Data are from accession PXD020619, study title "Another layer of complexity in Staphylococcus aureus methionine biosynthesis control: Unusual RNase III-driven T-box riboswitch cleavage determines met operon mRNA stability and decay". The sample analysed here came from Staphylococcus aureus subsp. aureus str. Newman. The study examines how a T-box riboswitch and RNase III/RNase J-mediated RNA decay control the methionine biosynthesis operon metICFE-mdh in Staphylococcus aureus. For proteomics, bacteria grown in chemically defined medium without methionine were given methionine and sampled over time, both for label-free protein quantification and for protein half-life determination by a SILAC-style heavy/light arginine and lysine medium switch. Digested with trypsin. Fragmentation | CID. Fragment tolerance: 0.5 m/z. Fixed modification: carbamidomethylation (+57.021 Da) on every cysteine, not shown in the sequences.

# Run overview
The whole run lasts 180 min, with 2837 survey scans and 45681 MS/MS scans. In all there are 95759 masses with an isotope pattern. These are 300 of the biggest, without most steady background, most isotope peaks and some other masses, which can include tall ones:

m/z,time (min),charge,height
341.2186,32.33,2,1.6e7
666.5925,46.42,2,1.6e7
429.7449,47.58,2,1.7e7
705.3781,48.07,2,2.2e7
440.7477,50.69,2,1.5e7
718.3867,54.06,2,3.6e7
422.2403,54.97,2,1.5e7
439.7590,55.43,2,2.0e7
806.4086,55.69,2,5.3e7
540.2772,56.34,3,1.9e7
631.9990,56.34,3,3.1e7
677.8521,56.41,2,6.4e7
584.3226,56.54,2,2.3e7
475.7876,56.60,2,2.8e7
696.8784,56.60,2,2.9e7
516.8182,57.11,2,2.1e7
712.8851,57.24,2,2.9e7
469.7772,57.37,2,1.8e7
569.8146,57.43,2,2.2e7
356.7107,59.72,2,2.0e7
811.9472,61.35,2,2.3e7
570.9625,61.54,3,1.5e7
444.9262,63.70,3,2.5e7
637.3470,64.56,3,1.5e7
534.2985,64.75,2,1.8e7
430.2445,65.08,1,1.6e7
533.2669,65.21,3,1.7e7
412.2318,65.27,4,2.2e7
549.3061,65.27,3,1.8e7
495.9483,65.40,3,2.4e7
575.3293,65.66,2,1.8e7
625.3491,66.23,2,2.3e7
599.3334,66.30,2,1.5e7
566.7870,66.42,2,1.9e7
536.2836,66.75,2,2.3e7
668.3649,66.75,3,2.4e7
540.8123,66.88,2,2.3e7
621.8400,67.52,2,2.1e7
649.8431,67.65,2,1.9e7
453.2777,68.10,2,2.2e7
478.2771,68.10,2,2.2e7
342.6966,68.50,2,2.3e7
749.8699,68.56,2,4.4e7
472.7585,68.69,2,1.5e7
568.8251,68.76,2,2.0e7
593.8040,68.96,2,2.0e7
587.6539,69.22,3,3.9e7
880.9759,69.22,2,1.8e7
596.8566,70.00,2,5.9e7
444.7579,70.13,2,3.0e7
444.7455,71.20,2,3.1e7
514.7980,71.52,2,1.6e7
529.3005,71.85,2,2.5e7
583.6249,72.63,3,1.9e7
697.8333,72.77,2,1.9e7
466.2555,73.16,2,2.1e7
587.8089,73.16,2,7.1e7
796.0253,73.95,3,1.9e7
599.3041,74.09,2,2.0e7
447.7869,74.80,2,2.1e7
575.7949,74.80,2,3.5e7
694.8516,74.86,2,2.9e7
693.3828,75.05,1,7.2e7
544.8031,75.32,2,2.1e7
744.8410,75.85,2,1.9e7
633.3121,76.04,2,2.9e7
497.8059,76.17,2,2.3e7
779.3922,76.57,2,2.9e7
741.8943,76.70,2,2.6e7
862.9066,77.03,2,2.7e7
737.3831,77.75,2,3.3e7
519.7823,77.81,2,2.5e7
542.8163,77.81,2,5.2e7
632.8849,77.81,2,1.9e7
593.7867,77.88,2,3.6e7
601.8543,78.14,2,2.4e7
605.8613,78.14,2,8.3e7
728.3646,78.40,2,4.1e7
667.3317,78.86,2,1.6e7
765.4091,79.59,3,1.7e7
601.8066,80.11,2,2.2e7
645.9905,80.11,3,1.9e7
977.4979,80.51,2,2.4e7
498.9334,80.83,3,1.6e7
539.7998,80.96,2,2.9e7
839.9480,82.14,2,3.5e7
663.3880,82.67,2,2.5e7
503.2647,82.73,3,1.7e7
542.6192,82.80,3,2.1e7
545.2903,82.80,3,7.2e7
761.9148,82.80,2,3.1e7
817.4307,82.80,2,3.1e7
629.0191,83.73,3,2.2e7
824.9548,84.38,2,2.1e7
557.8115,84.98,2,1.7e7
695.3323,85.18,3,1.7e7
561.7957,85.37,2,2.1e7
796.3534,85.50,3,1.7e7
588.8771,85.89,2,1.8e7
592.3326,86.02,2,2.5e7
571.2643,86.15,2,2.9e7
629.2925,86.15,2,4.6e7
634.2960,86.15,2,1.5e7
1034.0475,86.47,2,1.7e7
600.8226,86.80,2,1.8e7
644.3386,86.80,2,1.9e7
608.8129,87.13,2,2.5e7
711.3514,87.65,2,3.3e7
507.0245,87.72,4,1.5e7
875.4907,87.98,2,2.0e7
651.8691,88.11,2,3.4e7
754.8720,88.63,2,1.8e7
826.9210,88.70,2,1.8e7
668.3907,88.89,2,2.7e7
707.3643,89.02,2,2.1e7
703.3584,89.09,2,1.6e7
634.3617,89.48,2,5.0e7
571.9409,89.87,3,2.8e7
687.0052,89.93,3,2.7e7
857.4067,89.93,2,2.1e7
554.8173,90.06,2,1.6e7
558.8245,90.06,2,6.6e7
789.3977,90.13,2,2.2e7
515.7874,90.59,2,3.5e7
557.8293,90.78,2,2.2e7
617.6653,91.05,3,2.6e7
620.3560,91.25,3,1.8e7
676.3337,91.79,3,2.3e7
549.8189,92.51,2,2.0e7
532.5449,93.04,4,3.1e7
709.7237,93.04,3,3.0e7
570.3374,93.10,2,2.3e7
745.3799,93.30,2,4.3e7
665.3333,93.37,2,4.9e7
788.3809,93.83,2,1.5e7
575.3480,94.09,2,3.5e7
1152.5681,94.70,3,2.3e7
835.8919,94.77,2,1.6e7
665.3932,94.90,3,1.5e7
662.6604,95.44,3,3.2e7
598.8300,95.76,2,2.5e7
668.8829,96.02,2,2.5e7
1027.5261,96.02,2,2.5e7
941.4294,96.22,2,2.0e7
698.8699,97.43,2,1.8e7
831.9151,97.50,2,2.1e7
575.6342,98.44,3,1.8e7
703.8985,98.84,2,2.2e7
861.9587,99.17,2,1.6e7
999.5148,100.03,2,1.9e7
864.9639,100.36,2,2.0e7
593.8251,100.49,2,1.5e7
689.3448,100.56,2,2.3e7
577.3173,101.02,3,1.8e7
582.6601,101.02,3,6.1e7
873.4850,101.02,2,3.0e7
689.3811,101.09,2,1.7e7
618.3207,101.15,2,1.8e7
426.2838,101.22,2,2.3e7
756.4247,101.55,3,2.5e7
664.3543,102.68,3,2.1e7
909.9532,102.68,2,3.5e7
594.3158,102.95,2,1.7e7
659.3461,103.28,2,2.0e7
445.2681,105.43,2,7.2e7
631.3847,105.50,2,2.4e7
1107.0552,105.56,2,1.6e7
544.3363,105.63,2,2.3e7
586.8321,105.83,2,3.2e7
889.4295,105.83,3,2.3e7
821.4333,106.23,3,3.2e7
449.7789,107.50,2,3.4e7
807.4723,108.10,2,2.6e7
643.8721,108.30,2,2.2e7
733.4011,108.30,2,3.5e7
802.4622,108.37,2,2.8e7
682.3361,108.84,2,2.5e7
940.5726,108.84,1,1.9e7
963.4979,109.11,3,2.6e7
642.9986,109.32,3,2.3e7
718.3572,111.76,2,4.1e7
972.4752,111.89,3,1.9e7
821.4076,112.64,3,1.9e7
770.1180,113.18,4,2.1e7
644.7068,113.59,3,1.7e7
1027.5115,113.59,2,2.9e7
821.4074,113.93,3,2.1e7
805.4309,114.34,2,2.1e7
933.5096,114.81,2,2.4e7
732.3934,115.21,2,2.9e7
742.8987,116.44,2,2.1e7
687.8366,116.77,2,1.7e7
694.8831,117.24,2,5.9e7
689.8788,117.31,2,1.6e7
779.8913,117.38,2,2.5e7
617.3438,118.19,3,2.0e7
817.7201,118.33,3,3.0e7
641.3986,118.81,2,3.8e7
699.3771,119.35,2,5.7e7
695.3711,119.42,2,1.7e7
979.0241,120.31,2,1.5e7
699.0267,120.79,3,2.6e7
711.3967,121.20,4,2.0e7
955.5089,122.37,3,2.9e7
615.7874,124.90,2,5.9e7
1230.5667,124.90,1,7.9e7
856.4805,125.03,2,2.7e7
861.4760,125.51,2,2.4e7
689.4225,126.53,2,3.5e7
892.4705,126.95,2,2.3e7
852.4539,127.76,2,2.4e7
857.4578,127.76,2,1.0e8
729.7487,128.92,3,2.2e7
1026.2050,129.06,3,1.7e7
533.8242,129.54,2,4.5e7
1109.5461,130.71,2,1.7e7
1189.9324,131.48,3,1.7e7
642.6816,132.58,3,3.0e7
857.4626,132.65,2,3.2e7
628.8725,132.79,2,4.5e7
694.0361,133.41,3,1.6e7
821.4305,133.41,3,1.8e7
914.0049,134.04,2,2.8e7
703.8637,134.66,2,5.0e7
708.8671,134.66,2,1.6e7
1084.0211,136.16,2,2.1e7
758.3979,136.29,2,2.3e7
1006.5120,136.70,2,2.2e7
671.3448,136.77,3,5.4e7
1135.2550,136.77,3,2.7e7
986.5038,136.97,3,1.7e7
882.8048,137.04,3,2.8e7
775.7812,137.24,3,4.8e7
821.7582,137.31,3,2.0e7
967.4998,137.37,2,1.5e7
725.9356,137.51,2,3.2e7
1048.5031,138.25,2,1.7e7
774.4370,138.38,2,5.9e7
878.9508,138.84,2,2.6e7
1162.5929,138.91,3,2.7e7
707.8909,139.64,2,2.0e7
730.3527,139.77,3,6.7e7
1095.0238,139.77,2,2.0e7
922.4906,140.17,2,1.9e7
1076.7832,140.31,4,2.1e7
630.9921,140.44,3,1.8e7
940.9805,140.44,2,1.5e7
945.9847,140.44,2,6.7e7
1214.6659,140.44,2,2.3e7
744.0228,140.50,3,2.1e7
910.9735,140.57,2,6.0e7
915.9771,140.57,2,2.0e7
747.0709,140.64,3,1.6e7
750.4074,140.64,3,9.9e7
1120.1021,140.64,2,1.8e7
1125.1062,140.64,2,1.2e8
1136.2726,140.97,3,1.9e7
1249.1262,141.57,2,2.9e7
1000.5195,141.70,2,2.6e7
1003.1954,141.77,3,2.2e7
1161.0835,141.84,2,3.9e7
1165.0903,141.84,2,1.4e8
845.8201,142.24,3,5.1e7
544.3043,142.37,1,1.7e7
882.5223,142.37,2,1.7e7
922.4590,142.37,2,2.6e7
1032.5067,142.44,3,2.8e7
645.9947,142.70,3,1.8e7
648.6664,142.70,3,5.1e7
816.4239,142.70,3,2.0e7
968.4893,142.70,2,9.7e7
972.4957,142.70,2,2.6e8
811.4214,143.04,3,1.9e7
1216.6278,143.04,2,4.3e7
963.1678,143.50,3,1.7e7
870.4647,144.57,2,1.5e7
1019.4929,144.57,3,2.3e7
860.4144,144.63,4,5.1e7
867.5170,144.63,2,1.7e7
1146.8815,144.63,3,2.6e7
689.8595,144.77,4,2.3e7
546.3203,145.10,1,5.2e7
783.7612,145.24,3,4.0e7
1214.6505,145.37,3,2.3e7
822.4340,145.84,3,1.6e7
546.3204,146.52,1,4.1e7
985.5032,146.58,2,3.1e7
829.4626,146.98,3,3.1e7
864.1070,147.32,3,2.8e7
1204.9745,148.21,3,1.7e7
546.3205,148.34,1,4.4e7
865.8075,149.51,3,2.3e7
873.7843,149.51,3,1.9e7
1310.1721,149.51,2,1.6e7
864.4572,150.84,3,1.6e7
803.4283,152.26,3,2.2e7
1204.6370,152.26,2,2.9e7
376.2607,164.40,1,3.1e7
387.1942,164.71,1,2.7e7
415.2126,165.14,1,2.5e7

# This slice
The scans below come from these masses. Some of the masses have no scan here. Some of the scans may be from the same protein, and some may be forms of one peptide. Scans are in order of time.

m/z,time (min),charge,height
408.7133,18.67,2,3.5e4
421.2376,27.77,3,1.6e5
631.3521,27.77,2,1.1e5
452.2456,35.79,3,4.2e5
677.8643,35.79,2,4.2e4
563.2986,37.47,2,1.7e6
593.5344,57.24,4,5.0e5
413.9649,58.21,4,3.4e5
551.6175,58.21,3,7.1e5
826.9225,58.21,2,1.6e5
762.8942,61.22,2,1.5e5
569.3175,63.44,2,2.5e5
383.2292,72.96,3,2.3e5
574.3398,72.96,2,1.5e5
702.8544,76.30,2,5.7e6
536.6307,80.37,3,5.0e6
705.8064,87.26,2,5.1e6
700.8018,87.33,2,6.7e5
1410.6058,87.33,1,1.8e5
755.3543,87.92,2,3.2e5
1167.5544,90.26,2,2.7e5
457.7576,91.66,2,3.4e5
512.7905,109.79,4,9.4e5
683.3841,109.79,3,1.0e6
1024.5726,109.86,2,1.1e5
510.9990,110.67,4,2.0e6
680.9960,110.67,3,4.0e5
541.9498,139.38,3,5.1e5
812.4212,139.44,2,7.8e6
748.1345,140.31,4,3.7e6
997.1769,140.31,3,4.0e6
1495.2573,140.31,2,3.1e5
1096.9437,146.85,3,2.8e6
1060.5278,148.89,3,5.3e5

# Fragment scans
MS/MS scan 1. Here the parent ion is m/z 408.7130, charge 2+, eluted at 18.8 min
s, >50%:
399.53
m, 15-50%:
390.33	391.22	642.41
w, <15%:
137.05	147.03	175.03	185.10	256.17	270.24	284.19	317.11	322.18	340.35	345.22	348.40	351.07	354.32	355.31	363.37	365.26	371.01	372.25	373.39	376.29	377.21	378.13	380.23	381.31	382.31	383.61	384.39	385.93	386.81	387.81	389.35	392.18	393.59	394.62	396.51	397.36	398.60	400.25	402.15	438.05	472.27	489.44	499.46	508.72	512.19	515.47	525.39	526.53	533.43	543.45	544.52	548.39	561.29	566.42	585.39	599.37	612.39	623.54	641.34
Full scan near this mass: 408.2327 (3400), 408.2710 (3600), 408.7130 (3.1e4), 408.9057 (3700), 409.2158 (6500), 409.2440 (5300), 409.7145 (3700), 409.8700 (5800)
Fragment ions: 399.53 is parent-H2O^2 | 642.41 is y6 | 472.27 is y4 | 175.03 is b2 | 561.29 is b6 | 345.22 is b4 | 256.17 is y2 | 585.39 is y5
Matches:
1. SSGLTDTK(+8.01)	0.99
From: Glucose-6-phosphate 1-dehydrogenase (zwf, A0A0H3KGM7)

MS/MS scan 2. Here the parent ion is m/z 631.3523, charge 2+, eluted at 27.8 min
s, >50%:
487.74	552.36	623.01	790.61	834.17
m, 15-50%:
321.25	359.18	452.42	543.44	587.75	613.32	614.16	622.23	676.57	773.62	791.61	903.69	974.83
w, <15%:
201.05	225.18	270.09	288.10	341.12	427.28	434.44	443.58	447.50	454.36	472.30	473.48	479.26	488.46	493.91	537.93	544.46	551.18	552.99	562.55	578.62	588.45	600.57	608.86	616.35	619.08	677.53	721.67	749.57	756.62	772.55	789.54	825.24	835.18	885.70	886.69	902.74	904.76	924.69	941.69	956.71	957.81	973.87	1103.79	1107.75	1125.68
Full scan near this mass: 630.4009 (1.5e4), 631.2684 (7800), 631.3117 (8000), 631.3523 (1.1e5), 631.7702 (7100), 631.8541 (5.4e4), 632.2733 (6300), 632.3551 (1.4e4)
Fragment ions: 790.61 is y6 | 487.74 is y8^2 | 552.36 is y9^2 | 903.69 is y7 | 543.44 is y9-H2O^2 | 622.23 is parent-H2O^2 | 676.57 is y5 | 359.18 is b4 | 974.83 is y8 | 791.61 is y6 isotope | 452.42 is y7^2 | 321.25 is y2 | 1107.75 is b10 | 562.55 is y4 | 288.10 is b3 | 434.44 is y3 | 772.55 is y6-H2O | 885.70 is y7-H2O | 1103.79 is y9 | 472.30 is b5 | 454.36 is b5-H2O | 924.69 is b9-NH3 | 904.76 is y7 isotope | 270.09 is b3-H2O | 956.71 is y8-H2O | 941.69 is b9 | 677.53 is y5 isotope
Matches:
1. SAEALNNQIR(+10.01)K(+8.01)	0.99
From: Glucose-6-phosphate 1-dehydrogenase (zwf, A0A0H3KGM7)

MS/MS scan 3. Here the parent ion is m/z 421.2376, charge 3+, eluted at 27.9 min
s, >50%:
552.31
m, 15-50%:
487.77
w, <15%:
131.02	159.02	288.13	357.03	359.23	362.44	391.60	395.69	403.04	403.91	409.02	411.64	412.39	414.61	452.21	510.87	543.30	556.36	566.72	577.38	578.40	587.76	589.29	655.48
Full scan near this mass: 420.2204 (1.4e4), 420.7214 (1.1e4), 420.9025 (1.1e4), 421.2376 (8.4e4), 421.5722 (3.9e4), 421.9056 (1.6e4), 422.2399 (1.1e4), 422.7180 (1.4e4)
The same neutral mass as scan 2, at another charge and at about the same time. Recurring here: that scan's y7^2, y8^2 and y9^2.
Fragment ions: 552.31 is y9^2 | 487.77 is y8^2 | 452.21 is y7^2 | 159.02 is b2 | 543.30 is y9-H2O^2 | 587.76 is y10^2 | 131.02 is a2 | 395.69 is y6^2
Matches:
1. SAEALNNQIR(+10.01)K(+8.01)	0.99
From: Glucose-6-phosphate 1-dehydrogenase (zwf, A0A0H3KGM7)

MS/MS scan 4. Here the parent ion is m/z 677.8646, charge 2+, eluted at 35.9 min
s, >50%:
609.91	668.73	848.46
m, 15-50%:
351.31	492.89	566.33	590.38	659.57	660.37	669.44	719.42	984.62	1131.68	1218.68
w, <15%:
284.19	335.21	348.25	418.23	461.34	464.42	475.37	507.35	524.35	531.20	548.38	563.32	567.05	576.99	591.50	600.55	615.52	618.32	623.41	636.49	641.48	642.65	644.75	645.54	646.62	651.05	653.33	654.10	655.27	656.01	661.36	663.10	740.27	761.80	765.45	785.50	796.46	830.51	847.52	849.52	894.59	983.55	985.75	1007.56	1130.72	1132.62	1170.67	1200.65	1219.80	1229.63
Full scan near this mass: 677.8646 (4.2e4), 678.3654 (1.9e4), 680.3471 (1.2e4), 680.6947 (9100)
Fragment ions: 668.73 is parent-H2O^2 | 609.91 is y9^2 | 848.46 is y6 | 1218.68 is y9 | 1131.68 is y8 | 719.42 is y5 | 984.62 is y7 | 351.31 is y5-H2O^2 | 492.89 is y7^2 | 566.33 is y8^2 | 590.38 is y4 | 461.34 is y3 | 1219.80 is y9 isotope | 849.52 is y6 isotope | 618.32 is b5-H2O | 1132.62 is y8 isotope | 1170.67 is b9 | 507.35 is b4 | 894.59 is b7 | 765.45 is b6 | 1200.65 is y9-H2O | 830.51 is y6-H2O | 985.75 is y7 isotope | 1007.56 is b8 | 348.25 is y2 | 636.49 is b5 | 591.50 is y4 isotope
Matches:
1. K(+8.01)SFK(+8.01)EEEIYR(+10.01)	0.99
From: Glucose-6-phosphate 1-dehydrogenase (zwf, A0A0H3KGM7)

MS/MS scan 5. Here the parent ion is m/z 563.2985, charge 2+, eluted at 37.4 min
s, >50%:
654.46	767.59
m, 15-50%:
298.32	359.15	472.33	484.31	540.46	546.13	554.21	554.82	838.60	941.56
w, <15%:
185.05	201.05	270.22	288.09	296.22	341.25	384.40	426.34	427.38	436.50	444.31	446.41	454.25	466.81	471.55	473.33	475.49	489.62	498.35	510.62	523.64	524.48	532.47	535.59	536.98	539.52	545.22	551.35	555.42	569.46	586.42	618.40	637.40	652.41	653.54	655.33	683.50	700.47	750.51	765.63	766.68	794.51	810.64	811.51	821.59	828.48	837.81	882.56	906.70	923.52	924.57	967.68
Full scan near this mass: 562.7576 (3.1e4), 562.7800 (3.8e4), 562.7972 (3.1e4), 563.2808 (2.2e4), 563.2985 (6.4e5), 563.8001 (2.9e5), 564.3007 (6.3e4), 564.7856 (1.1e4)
Relative to scan 2, the neutral mass is about 136.11 Da lighter. Shared peaks include that scan's b3, b4, b5 and b9. Shifted by that mass: scan 2's y3 to 298.32 (y2 here), y4 to 426.34 (y3 here), y5 to 540.46 (y4 here), y6 to 654.46 (y5 here), y7 to 767.59 (y6 here).
Fragment ions: 654.46 is y5 | 767.59 is y6 | 838.60 is y7 | 484.31 is y8^2 | 540.46 is y4 | 554.21 is parent-H2O^2 | 472.33 is b5 | 941.56 is b9 | 298.32 is y2 | 359.15 is b4 | 288.09 is b3 | 475.49 is y8-H2O^2 | 426.34 is y3 | 924.57 is b9-NH3 | 828.48 is b8 | 454.25 is b5-H2O | 967.68 is y8 | 444.31 is a5 | 341.25 is b4-H2O | 811.51 is b8-NH3 | 637.40 is y5-NH3 | 700.47 is b7 | 586.42 is b6 | 384.40 is y6^2 | 821.59 is y7-NH3 | 923.52 is b9-H2O | 655.33 is y5 isotope | 750.51 is y6-NH3 | 427.38 is y3 isotope | 270.22 is b3-H2O | 473.33 is b5 isotope
Matches:
1. SAEALNNQIR(+10.01)	0.99
From: Glucose-6-phosphate 1-dehydrogenase (zwf, A0A0H3KGM7)

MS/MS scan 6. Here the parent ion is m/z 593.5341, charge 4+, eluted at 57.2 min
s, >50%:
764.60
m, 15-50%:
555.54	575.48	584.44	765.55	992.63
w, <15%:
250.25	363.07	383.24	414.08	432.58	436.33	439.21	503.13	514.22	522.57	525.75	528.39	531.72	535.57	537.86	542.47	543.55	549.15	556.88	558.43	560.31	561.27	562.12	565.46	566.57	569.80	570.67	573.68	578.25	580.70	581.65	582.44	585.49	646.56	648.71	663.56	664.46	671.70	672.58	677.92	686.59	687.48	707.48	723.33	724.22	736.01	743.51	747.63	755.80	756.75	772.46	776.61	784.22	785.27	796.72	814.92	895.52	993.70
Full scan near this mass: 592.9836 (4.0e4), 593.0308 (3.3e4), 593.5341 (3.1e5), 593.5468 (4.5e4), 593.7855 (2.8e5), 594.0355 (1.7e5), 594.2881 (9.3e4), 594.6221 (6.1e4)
Fragment ions: 764.60 is b13^2 | 755.80 is b13-NH3^2 or b13-H2O^2 | 528.39 is y5-NH3 | 663.56 is b11^2 | 743.51 is y7 | 383.24 is b3-H2O
Matches:
1. AYR(+10.01)DEDR(+10.01)VADDSNTPTFVSGK(+8.01)	0.65
2. something else	0.35
From: Glucose-6-phosphate 1-dehydrogenase (zwf, A0A0H3KGM7), if the peptide is right

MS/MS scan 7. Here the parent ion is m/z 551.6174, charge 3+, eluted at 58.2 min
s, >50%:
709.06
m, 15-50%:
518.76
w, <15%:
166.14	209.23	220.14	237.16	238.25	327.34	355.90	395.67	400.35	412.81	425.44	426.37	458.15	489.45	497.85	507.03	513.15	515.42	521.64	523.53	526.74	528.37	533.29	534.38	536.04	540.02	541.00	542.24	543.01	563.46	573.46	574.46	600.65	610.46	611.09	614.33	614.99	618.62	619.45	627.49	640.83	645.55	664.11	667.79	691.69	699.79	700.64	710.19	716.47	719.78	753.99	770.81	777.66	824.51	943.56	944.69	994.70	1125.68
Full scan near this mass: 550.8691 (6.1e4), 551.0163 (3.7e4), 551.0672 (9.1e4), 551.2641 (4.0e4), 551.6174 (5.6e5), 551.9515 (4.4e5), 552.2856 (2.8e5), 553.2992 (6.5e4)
Fragment ions: 709.06 is y12^2 | 518.76 is y13^3 | 700.64 is y12-NH3^2 | 237.16 is b2 | 618.62 is y11-H2O^2 | 573.46 is y5 | 627.49 is y11^2 | 426.37 is y4 | 563.46 is y10^2 | 400.35 is b3 | 614.33 is b10^2 | 777.66 is y13^2 | 497.85 is y9^2 | 943.56 is b8 | 355.90 is y6^2 | 412.81 is y7^2 | 824.51 is y7 | 574.46 is y5 isotope | 944.69 is b8 isotope
Matches:
1. VHYQMGLNHFVAAR(+10.01)	0.99
From: Putative aldehyde dehydrogenase (SAV2122, Q99SD6)

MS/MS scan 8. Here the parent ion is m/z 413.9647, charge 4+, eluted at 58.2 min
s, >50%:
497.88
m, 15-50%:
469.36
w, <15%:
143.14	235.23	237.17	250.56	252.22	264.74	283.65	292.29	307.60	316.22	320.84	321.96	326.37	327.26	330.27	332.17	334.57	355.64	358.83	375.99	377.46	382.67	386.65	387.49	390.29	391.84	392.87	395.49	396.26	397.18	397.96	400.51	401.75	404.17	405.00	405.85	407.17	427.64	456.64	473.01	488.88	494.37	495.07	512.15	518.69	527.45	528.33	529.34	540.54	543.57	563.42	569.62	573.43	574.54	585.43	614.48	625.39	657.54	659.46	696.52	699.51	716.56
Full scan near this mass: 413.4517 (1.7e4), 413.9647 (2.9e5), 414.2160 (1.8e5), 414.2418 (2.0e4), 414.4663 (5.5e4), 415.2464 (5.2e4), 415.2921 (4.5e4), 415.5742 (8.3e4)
Same neutral mass as scan 7, at another charge and at about the same time. Recurring here: that scan's b10^2, y5, y9^2 and y10^2.
Fragment ions: 497.88 is y9^2 | 469.36 is y8^2 | 528.33 is b4 | 563.42 is y10^2 | 573.43 is y5 | 327.26 is y3 | 614.48 is b10^2 | 574.54 is y5 isotope | 659.46 is b5 | 529.34 is b4 isotope
Matches:
1. VHYQMGLNHFVAAR(+10.01)	0.99
From: Putative aldehyde dehydrogenase (SAV2122, Q99SD6)

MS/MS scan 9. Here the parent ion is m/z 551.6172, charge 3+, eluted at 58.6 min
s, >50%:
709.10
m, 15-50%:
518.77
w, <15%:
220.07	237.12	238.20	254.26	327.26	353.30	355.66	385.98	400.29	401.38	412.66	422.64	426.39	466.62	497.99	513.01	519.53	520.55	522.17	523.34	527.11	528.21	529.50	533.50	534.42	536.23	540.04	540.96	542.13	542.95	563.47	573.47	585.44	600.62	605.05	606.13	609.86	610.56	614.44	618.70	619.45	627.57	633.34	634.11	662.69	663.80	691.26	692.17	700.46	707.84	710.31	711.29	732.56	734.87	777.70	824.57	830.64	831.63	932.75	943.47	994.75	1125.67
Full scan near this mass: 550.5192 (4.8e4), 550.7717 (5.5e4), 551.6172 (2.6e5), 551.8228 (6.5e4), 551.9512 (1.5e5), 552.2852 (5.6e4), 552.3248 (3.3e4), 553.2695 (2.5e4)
The same neutral mass as scan 8, in a different charge state and at about the same time. Recurring here: that scan's b10^2, y5, y9^2 and y10^2.
Fragment ions: 709.10 is y12^2 | 518.77 is y13^3 | 237.12 is b2 | 618.70 is y11-H2O^2 or y11-NH3^2 | 573.47 is y5 | 563.47 is y10^2 | 627.57 is y11^2 | 426.39 is y4 | 400.29 is b3 | 497.99 is y9^2 | 614.44 is b10^2 | 943.47 is b8 | 824.57 is y7 | 1125.67 is y10 | 401.38 is b3 isotope
Matches:
1. VHYQMGLNHFVAAR(+10.01)	0.99
From: Putative aldehyde dehydrogenase (SAV2122, Q99SD6)

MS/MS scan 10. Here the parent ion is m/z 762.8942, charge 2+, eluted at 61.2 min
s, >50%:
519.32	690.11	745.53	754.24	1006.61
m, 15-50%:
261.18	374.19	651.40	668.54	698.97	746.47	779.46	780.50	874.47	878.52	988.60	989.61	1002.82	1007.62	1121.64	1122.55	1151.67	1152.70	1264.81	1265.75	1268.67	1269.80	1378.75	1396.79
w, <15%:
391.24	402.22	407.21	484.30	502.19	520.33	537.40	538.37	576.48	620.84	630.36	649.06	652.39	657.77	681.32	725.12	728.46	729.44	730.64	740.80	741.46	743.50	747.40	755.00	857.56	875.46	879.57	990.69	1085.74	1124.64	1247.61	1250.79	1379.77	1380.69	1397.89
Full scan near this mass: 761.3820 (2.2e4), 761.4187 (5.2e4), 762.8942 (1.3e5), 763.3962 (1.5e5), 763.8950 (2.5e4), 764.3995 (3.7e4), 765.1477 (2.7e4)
Fragment ions: 1006.61 is y8 | 754.24 is parent-H2O^2 | 519.32 is b4 | 690.11 is b11^2 or y11-H2O^2 | 1268.67 is y10 | 1264.81 is b10 | 779.46 is y6 | 1007.62 is y8 isotope | 651.40 is y5 | 698.97 is y11^2 | 1265.75 is b10 isotope | 989.61 is y8-NH3 | 1269.80 is y10 isotope | 874.47 is b7 | 1121.64 is y9 | 1396.79 is y11 | 878.52 is y7 | 261.18 is y2 | 1151.67 is b9 | 1378.75 is b11 | 374.19 is y3 | 780.50 is y6 isotope | 1152.70 is b9 isotope | 1122.55 is y9 isotope | 988.60 is b8 | 1379.77 is b11 isotope | 729.44 is b6-NH3 | 576.48 is b9^2 | 652.39 is y5 isotope | 537.40 is y4 | 1397.89 is y11 isotope | 879.57 is y7 isotope | 630.36 is b5-NH3 | 728.46 is b6-H2O | 857.56 is b7-NH3 | 875.46 is b7 isotope | 990.69 is y8-NH3 isotope | 1247.61 is b10-NH3 | 730.64 is b6-NH3 isotope
Matches:
1. KQFDQVQNYINK	0.99
From: Putative aldehyde dehydrogenase (SAV2122, Q99SD6)

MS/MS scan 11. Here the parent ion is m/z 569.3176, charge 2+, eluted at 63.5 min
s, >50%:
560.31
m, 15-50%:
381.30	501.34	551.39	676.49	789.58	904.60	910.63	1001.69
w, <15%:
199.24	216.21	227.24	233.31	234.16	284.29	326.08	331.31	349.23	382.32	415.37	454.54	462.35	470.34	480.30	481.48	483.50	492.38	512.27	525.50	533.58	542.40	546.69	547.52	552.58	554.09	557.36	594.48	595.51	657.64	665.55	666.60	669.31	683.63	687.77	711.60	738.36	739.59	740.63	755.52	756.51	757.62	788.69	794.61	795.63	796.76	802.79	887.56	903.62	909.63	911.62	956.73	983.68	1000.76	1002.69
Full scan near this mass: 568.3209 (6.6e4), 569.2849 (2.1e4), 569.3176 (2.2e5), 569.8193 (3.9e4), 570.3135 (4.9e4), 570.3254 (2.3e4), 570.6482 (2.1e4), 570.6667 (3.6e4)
Fragment ions: 560.31 is parent-H2O^2 | 1001.69 is y9 | 676.49 is y6 | 789.58 is y7 | 904.60 is y8 | 501.34 is y9^2 | 462.35 is b4 | 887.56 is y8-NH3 | 349.23 is b3 | 1002.69 is y9 isotope | 331.31 is b3-H2O | 542.40 is b5-NH3 | 216.21 is b2-H2O | 415.37 is y4-NH3
Matches:
1. K(+8.01)PDLPFGGYK(+8.01)	0.99
From: Putative aldehyde dehydrogenase (SAV2122, Q99SD6)

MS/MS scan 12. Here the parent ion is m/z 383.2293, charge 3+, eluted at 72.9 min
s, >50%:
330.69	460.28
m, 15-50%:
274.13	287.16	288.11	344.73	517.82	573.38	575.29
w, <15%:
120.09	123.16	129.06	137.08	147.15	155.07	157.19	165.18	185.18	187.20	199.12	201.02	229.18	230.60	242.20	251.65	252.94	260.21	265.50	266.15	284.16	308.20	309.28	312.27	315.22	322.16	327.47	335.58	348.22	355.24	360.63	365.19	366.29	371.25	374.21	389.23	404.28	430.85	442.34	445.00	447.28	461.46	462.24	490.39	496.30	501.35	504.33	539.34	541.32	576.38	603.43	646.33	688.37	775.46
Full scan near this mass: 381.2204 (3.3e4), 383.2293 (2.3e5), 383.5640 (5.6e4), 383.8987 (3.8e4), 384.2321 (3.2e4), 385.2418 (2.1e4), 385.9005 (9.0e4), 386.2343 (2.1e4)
Fragment ions: 460.28 is y4 | 344.73 is b6^2 | 573.38 is y5 | 575.29 is b5 | 287.16 is y5^2 | 517.82 is y9^2 | 230.60 is y4^2 | 371.25 is y3-H2O or b7-H2O^2 | 688.37 is b6 | 260.21 is y2 | 389.23 is y3 | 360.63 is y6^2 | 129.06 is y1-H2O | 576.38 is b5 isotope | 461.46 is y4 isotope
Matches:
1. IKDAFLAELK	0.99
From: Putative aldehyde dehydrogenase (SAV2122, Q99SD6)

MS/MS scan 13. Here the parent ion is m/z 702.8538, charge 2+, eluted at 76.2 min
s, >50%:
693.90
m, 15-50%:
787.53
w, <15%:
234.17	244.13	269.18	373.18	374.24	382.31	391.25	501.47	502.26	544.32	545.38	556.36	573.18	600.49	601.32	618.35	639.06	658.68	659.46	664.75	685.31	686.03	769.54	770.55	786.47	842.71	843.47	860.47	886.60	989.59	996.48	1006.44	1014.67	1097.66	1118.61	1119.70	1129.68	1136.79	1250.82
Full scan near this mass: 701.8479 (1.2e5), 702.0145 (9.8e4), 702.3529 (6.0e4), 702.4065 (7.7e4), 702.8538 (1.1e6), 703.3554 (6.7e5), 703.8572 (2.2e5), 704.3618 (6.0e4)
Fragment ions: 693.90 is parent-H2O^2 | 787.53 is y6 | 1006.44 is b8-NH3 | 659.46 is y5 | 886.60 is y7 | 601.32 is b5-NH3 | 502.26 is b4-NH3 | 1129.68 is y9 | 545.38 is y4 | 1014.67 is y8 | 770.55 is y6-NH3 | 269.18 is y2 | 382.31 is y3 | 1119.70 is b9-NH3 | 1136.79 is b9 | 843.47 is b7-NH3 | 374.24 is b3-NH3 | 391.25 is b3 | 1118.61 is b9-H2O | 618.35 is b5 | 860.47 is b7
Matches:
1. QFDQVQNYINK(+8.01)	0.99
From: Putative aldehyde dehydrogenase (SAV2122, Q99SD6)

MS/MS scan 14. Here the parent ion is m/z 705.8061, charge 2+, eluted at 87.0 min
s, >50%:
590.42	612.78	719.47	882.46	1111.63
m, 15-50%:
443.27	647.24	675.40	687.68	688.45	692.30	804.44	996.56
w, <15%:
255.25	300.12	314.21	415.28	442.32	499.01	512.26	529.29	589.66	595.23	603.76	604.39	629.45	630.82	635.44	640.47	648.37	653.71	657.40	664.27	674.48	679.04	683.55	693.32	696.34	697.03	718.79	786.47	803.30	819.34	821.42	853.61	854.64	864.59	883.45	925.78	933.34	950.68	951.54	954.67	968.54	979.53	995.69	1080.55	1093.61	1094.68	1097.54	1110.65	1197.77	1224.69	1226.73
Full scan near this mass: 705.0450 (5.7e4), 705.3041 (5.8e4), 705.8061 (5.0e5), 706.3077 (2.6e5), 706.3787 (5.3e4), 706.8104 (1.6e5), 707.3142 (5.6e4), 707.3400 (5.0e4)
Fragment ions: 719.47 is y5 | 1111.63 is y8 | 612.78 is y9^2 | 590.42 is y4 | 882.46 is y6 | 996.56 is y7 | 692.30 is b6 | 443.27 is y3 | 675.40 is b6-NH3 | 804.44 is b7-NH3 | 314.21 is y2 | 821.42 is b7 | 512.26 is b5-NH3 | 529.29 is b5 | 415.28 is b4 | 968.54 is b8 | 951.54 is b8-NH3 | 697.03 is parent-H2O^2 | 300.12 is b3 | 1097.54 is b9 | 1224.69 is y9 | 1093.61 is y8-H2O | 979.53 is y7-NH3 | 693.32 is b6 isotope | 1080.55 is b9-NH3 | 883.45 is y6 isotope | 864.59 is y6-H2O | 499.01 is y7^2
Matches:
1. DALDNYEFEER(+10.01)	0.99
From: Putative aldehyde dehydrogenase (SAV2122, Q99SD6)

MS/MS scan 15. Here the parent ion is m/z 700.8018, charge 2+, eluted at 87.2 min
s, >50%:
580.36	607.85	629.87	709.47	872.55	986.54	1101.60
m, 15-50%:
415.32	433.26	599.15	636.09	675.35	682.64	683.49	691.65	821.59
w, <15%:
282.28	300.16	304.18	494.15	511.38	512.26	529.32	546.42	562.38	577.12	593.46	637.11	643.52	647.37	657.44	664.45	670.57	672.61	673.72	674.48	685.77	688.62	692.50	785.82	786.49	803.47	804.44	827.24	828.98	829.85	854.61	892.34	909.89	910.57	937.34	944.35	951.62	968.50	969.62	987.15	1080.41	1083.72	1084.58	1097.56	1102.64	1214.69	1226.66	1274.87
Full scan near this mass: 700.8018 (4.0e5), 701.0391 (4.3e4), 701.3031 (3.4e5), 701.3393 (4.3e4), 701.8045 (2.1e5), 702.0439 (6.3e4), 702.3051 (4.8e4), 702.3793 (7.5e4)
Compared with scan 14, this peptide measures about 10.01 Da lighter. The peaks in common include that scan's b3, b4, b5, b7, b8 and b9. Moved by the same mass: that scan's y2 to 304.18, y3 to 433.26, y4 to 580.36, y5 to 709.47, y6 to 872.55.
Fragment ions: 1101.60 is y8 | 607.85 is y9^2 | 709.47 is y5 | 580.36 is y4 | 986.54 is y7 | 872.55 is y6 | 691.65 is parent-H2O^2 | 675.35 is b6-NH3 | 433.26 is y3 | 821.59 is b7 | 415.32 is b4 | 512.26 is b5-NH3 | 804.44 is b7-NH3 | 968.50 is b8 | 674.48 is b6-H2O | 1214.69 is y9 | 529.32 is b5 | 1084.58 is y8-NH3 | 304.18 is y2 | 300.16 is b3 | 1097.56 is b9 | 803.47 is b7-H2O | 1226.66 is b10 | 282.28 is b3-H2O | 643.52 is y10^2 | 664.45 is a6 | 511.38 is b5-H2O | 854.61 is y6-H2O | 562.38 is y4-H2O | 1102.64 is y8 isotope
Matches:
1. DALDNYEFEER	0.99
From: Putative aldehyde dehydrogenase (SAV2122, Q99SD6)

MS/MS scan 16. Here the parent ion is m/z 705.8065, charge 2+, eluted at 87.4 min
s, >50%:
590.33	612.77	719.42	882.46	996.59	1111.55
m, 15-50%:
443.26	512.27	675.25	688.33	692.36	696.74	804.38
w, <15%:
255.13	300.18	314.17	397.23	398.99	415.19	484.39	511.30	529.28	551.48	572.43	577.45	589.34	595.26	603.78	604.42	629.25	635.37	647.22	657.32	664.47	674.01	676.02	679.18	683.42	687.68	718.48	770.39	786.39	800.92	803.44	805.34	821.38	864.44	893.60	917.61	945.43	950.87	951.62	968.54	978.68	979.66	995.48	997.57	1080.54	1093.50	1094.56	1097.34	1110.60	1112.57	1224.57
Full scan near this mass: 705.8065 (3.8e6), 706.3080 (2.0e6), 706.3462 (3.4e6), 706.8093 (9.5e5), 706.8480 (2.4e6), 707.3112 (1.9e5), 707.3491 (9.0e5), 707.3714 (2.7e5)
The same precursor as scan 14 and at about the same time. The peaks in common include scan 14's y3, y4, y5, y6, y7, y8, y9 and y9^2.
Fragment ions: 1111.55 is y8 | 612.77 is y9^2 | 719.42 is y5 | 590.33 is y4 | 882.46 is y6 | 996.59 is y7 | 443.26 is y3 | 675.25 is b6-NH3 | 696.74 is parent-H2O^2 | 804.38 is b7-NH3 | 692.36 is b6 | 512.27 is b5-NH3 | 821.38 is b7 | 603.78 is y9-H2O^2 | 300.18 is b3 | 1094.56 is y8-NH3 | 314.17 is y2 | 415.19 is b4 | 1224.57 is y9 | 803.44 is b7-H2O | 529.28 is b5 | 1093.50 is y8-H2O | 968.54 is b8 | 1112.57 is y8 isotope | 997.57 is y7 isotope | 864.44 is y6-H2O | 511.30 is b5-H2O | 1080.54 is b9-NH3 | 397.23 is b4-H2O | 805.34 is b7-NH3 isotope
Matches:
1. DALDNYEFEER(+10.01)	0.99
From: Putative aldehyde dehydrogenase (SAV2122, Q99SD6)

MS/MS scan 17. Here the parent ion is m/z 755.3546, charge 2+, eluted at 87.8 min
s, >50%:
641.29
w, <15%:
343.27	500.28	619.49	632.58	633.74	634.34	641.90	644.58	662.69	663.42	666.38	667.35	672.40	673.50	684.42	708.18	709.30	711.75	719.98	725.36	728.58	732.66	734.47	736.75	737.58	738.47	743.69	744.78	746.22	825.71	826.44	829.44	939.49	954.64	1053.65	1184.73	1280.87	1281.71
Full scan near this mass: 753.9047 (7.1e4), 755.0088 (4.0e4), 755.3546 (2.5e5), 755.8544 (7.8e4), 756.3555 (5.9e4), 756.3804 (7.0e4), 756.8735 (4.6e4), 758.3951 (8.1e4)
Fragment ions: 641.29 is y10^2 | 1281.71 is y10 | 826.44 is y6 | 666.38 is b6-H2O | 632.58 is y10-H2O^2 | 663.42 is y5 | 1053.65 is y8 | 939.49 is y7
Matches:
1. EVPMNLYYETDK(+8.01)	0.99
From: Glucose-6-phosphate 1-dehydrogenase (zwf, A0A0H3KGM7)

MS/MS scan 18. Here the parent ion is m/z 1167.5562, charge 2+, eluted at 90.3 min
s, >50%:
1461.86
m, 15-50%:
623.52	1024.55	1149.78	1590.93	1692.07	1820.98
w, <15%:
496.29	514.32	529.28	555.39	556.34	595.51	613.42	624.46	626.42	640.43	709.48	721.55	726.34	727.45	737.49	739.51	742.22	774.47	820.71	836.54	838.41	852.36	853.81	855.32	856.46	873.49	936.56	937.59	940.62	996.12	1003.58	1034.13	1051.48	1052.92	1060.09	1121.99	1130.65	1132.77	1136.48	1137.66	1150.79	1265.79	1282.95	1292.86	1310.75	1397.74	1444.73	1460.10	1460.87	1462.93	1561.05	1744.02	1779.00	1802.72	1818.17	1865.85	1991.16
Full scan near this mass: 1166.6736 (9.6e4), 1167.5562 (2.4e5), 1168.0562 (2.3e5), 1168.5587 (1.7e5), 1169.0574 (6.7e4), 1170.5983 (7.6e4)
Fragment ions: 1461.86 is y13 | 1820.98 is y16 | 1024.55 is y9 | 1692.07 is y15 | 1590.93 is y14 | 1265.79 is y11 | 774.47 is y7 | 1060.09 is y19^2 | 1137.66 is y10 | 1991.16 is y18 | 873.49 is b8 | 937.59 is y8 | 1310.75 is b12 | 996.12 is y18^2 | 556.34 is y5 | 626.42 is b6-NH3 | 1292.86 is b12-H2O | 1397.74 is b13 | 496.29 is b5-H2O | 726.34 is b7-H2O | 514.32 is b5 | 1462.93 is y13 isotope | 1865.85 is b17 | 1779.00 is b16 | 1444.73 is y13-NH3
Matches:
1. NTQGIETEPVQLSYSMSAQDK(+8.01)	0.99
From: Glucose-6-phosphate 1-dehydrogenase (zwf, A0A0H3KGM7)

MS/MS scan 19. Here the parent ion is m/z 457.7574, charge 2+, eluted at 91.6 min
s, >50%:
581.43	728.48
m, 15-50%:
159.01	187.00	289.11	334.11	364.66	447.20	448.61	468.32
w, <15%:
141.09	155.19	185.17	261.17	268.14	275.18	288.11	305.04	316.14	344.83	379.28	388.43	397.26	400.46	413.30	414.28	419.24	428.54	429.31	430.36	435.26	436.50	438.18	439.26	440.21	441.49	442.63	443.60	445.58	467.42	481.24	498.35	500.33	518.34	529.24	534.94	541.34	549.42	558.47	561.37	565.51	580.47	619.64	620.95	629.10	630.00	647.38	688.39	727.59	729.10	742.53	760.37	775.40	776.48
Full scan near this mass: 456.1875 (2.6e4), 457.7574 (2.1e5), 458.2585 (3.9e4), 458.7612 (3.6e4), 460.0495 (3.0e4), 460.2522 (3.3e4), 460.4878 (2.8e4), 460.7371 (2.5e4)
Fragment ions: 728.48 is y6 | 581.43 is y5 | 468.32 is y4 | 334.11 is b3 | 364.66 is y6^2 | 447.20 is b4 | 187.00 is b2 | 448.61 is parent-H2O^2 | 159.01 is a2 | 397.26 is y3 | 518.34 is b5 | 268.14 is y2 | 429.31 is b4-H2O | 647.38 is b6 | 760.37 is b7 | 316.14 is b3-H2O | 419.24 is a4 | 379.28 is y3-H2O | 430.36 is b4-H2O isotope
Matches:
1. DAFLAELK(+8.01)	0.99
From: Putative aldehyde dehydrogenase (SAV2122, Q99SD6)

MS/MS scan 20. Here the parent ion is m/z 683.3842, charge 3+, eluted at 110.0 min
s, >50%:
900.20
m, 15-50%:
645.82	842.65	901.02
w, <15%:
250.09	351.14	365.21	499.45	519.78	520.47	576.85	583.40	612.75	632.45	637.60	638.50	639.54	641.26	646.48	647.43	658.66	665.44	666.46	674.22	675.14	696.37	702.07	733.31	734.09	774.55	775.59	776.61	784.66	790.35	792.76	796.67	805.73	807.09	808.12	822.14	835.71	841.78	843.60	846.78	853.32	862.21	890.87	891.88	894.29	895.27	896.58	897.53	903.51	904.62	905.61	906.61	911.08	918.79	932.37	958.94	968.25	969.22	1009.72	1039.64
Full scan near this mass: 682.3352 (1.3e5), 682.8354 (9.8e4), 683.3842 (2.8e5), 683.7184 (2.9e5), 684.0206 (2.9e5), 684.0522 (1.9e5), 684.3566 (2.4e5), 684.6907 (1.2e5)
Fragment ions: 900.20 is y15^2 | 645.82 is y16^3 | 842.65 is y14^2 | 807.09 is y13^2 | 903.51 is y7 | 576.85 is y9^2 | 968.25 is y16^2 | 646.48 is y5 | 774.55 is y6 | 499.45 is y4 | 647.43 is y5 isotope | 904.62 is y7 isotope | 896.58 is b8 | 1039.64 is y8 | 696.37 is b6 | 897.53 is b8 isotope
Matches:
1. IK(+8.01)DAFLAELK(+8.01)EQFSQVR(+10.01)	0.99
From: Putative aldehyde dehydrogenase (SAV2122, Q99SD6)

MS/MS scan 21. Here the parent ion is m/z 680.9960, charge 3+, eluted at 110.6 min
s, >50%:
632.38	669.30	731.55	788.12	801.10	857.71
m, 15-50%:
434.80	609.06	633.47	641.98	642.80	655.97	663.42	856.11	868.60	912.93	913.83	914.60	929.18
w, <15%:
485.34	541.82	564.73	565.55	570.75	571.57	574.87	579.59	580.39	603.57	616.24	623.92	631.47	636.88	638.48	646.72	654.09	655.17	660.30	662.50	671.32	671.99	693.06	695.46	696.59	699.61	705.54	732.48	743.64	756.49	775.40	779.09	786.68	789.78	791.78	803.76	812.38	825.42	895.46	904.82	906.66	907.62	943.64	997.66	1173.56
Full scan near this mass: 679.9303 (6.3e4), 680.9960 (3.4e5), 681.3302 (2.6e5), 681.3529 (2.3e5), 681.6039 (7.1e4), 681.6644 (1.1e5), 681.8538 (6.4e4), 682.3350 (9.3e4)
Fragment ions: 731.55 is y5 | 788.12 is y12^2 | 632.38 is y4 | 642.80 is y15^3 | 655.97 is b11^2 | 856.11 is y13^2 | 868.60 is y6 | 912.93 is y14^2 | 633.47 is y4 isotope | 929.18 is b15^2 | 705.54 is b12^2 | 1173.56 is b10 | 638.48 is y9^2 | 779.09 is b13^2 or y12-H2O^2 | 696.59 is b12-H2O^2 | 732.48 is y5 isotope | 997.66 is y7 | 485.34 is y3 | 580.39 is b5 | 695.46 is b6
Matches:
1. DTNK(+8.01)IDAFMEHVFYHR(+10.01)	0.99
From: Glucose-6-phosphate 1-dehydrogenase (zwf, A0A0H3KGM7)

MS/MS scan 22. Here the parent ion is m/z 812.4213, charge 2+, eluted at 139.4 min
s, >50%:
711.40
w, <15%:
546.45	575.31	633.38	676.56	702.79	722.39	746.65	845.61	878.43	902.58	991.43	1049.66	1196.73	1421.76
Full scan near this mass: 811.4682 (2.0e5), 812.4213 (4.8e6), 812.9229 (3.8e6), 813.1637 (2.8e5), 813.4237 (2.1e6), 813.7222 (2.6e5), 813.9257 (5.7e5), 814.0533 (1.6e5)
Fragment ions: 711.40 is y12^2 | 902.58 is y8 | 1049.66 is y9 | 1196.73 is y10 | 746.65 is y6 | 722.39 is b6 | 633.38 is y5 | 991.43 is b9 | 878.43 is b8 | 575.31 is b5 | 546.45 is y4
Matches:
1. MAPQFFGVISDYLK(+8.01)	0.99
From: Glucose-6-phosphate 1-dehydrogenase (zwf, A0A0H3KGM7)

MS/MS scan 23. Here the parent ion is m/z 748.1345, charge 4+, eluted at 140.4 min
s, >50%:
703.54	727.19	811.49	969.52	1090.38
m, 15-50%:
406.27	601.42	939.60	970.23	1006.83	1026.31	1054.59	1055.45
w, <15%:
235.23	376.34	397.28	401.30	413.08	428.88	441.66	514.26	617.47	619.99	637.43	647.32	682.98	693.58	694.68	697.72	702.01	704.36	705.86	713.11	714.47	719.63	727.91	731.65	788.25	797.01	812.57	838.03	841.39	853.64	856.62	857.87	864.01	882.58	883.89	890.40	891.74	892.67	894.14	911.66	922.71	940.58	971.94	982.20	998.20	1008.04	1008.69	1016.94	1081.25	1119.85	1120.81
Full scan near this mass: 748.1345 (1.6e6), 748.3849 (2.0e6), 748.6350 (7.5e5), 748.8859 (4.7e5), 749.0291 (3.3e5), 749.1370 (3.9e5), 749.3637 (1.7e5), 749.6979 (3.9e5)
Fragment ions: 1090.38 is b19^2 | 811.49 is y7 | 703.54 is b18^3 | 727.19 is b19^3 | 969.52 is b16^2 | 1054.59 is b18^2 | 1026.31 is b17^2 | 406.27 is y7^2 | 601.42 is y5 | 939.60 is y9 | 812.57 is y7 isotope | 1081.25 is b19-H2O^2 | 714.47 is y6 | 882.58 is y8 | 864.01 is b23^3 | 797.01 is b13^2 | 401.30 is y3 | 514.26 is y4 | 940.58 is y9 isotope
Matches:
1. EYENR(+10.01)K(+8.01)DDIVQAITDELGAPLSLSER(+10.01)	0.99
From: Putative aldehyde dehydrogenase (SAV2122, Q99SD6)

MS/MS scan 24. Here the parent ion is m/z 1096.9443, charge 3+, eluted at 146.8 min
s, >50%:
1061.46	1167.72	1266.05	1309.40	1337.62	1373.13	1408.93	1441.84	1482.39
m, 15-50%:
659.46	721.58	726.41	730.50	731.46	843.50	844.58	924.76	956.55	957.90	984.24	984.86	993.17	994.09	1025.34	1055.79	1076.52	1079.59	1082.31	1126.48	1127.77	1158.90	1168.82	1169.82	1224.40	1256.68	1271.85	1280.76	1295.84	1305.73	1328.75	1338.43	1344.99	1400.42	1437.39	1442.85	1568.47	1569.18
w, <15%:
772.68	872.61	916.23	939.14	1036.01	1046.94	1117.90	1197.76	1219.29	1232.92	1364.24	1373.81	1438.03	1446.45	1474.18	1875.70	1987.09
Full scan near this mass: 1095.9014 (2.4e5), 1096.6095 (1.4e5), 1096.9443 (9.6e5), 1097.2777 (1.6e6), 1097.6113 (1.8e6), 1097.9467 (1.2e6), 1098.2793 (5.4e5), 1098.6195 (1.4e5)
Fragment ions: 1337.62 is y25^2 | 1061.46 is y19^2 | 1373.13 is y26^2 | 1441.84 is y13 | 956.55 is y8 or b11 | 1442.85 is y13 isotope | 993.17 is y18^2 | 843.50 is y7 | 730.50 is y6 | 984.24 is y18-H2O^2 | 1055.79 is y9 or b12 | 924.76 is b19^2 | 844.58 is y7 isotope | 1126.48 is y10 | 1082.31 is b22^2 | 1344.99 is y12 | 721.58 is y13^2 | 731.46 is y6 isotope | 659.46 is y5 | 1117.90 is y20^2 or b23^2 | 1046.94 is b21^2 | 1036.01 is y30^3 | 1197.76 is y11
Matches:
1. LAAAFAAGSPVVLK(+8.01)PSEETPFAAVILAEIFDK(+8.01)	0.90
From: Putative aldehyde dehydrogenase (SAV2122, Q99SD6)

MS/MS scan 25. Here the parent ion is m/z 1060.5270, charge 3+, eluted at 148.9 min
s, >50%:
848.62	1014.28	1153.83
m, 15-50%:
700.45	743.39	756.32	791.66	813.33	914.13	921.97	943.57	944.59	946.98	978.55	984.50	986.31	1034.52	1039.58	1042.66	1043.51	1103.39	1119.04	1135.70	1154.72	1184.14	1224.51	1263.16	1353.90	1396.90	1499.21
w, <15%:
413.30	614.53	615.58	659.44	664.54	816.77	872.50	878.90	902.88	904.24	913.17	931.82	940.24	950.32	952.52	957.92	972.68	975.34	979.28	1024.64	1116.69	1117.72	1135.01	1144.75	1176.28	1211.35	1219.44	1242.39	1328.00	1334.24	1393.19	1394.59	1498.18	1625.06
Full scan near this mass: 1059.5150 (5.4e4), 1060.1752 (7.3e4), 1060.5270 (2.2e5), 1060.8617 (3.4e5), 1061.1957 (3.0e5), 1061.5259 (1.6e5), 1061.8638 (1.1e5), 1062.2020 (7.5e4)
Fragment ions: 1153.83 is y10 | 1014.28 is b18^2 | 848.62 is b15^2 | 914.13 is b16^2 | 1224.51 is y11 | 813.33 is b14^2 | 978.55 is b17^2 | 1154.72 is y10 isotope | 1039.58 is y9-NH3 | 943.57 is y8 | 1353.90 is y12 or y24^2 | 1119.04 is b20^2 | 743.39 is y6 | 1135.70 is y10-H2O | 664.54 is b11^2 | 1625.06 is b14 | 1219.44 is b22^2 or y22-H2O^2 | 952.52 is b8-NH3 | 413.30 is y3
Matches:
1. DMVQNHMLQMVALLAMEAPISLNSEDIR(+10.01)	0.90
From: Glucose-6-phosphate 1-dehydrogenase (zwf, A0A0H3KGM7)

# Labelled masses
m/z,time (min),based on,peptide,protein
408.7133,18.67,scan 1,SSGLTDTK(+8.01),zwf
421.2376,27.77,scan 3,SAEALNNQIR(+10.01)K(+8.01),zwf
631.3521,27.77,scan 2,SAEALNNQIR(+10.01)K(+8.01),zwf
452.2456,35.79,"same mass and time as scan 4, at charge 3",K(+8.01)SFK(+8.01)EEEIYR(+10.01),zwf
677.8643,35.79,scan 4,K(+8.01)SFK(+8.01)EEEIYR(+10.01),zwf
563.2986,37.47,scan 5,SAEALNNQIR(+10.01),zwf
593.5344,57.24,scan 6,AYR(+10.01)DEDR(+10.01)VADDSNTPTFVSGK(+8.01) (uncertain),"zwf, if the peptide is right"
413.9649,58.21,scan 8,VHYQMGLNHFVAAR(+10.01),SAV2122
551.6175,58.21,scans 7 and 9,VHYQMGLNHFVAAR(+10.01),SAV2122
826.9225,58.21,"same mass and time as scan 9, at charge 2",VHYQMGLNHFVAAR(+10.01),SAV2122
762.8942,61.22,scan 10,KQFDQVQNYINK,SAV2122
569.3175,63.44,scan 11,K(+8.01)PDLPFGGYK(+8.01),SAV2122
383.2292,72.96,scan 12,IKDAFLAELK,SAV2122
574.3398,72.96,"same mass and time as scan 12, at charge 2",IKDAFLAELK,SAV2122
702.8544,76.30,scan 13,QFDQVQNYINK(+8.01),SAV2122
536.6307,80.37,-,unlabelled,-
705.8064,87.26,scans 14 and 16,DALDNYEFEER(+10.01),SAV2122
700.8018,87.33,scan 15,DALDNYEFEER,SAV2122
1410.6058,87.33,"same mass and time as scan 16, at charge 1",DALDNYEFEER(+10.01),SAV2122
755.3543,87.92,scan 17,EVPMNLYYETDK(+8.01),zwf
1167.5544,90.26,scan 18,NTQGIETEPVQLSYSMSAQDK(+8.01),zwf
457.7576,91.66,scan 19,DAFLAELK(+8.01),SAV2122
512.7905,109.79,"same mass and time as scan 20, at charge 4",IK(+8.01)DAFLAELK(+8.01)EQFSQVR(+10.01),SAV2122
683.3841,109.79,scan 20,IK(+8.01)DAFLAELK(+8.01)EQFSQVR(+10.01),SAV2122
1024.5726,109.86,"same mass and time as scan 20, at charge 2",IK(+8.01)DAFLAELK(+8.01)EQFSQVR(+10.01),SAV2122
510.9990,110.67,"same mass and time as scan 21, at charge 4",DTNK(+8.01)IDAFMEHVFYHR(+10.01),zwf
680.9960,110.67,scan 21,DTNK(+8.01)IDAFMEHVFYHR(+10.01),zwf
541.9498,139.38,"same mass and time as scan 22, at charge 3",MAPQFFGVISDYLK(+8.01),zwf
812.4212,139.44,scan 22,MAPQFFGVISDYLK(+8.01),zwf
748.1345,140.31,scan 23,EYENR(+10.01)K(+8.01)DDIVQAITDELGAPLSLSER(+10.01),SAV2122
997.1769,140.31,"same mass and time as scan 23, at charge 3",EYENR(+10.01)K(+8.01)DDIVQAITDELGAPLSLSER(+10.01),SAV2122
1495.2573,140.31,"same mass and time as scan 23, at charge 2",EYENR(+10.01)K(+8.01)DDIVQAITDELGAPLSLSER(+10.01),SAV2122
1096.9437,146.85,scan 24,LAAAFAAGSPVVLK(+8.01)PSEETPFAAVILAEIFDK(+8.01),SAV2122
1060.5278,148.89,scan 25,DMVQNHMLQMVALLAMEAPISLNSEDIR(+10.01),zwf

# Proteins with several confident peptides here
- Scans 1, 2, 3, 4, 5, 17, 18, 21, 22 and 25: 9 peptides of Glucose-6-phosphate 1-dehydrogenase (zwf, A0A0H3KGM7). These scans cover residues 72-87, 122-143, 160-179, 239-266, 359-370 and 396-416 of its 494 residues. Scan 6 may belong here too.
- Scans 7, 8, 9, 10, 11, 12, 13, 14, 15, 16, 19, 20, 23 and 24: 10 peptides of Putative aldehyde dehydrogenase (SAV2122, Q99SD6). These scans cover residues 76-126, 157-188, 291-307, 325-336 and 439-448 of its 475 residues.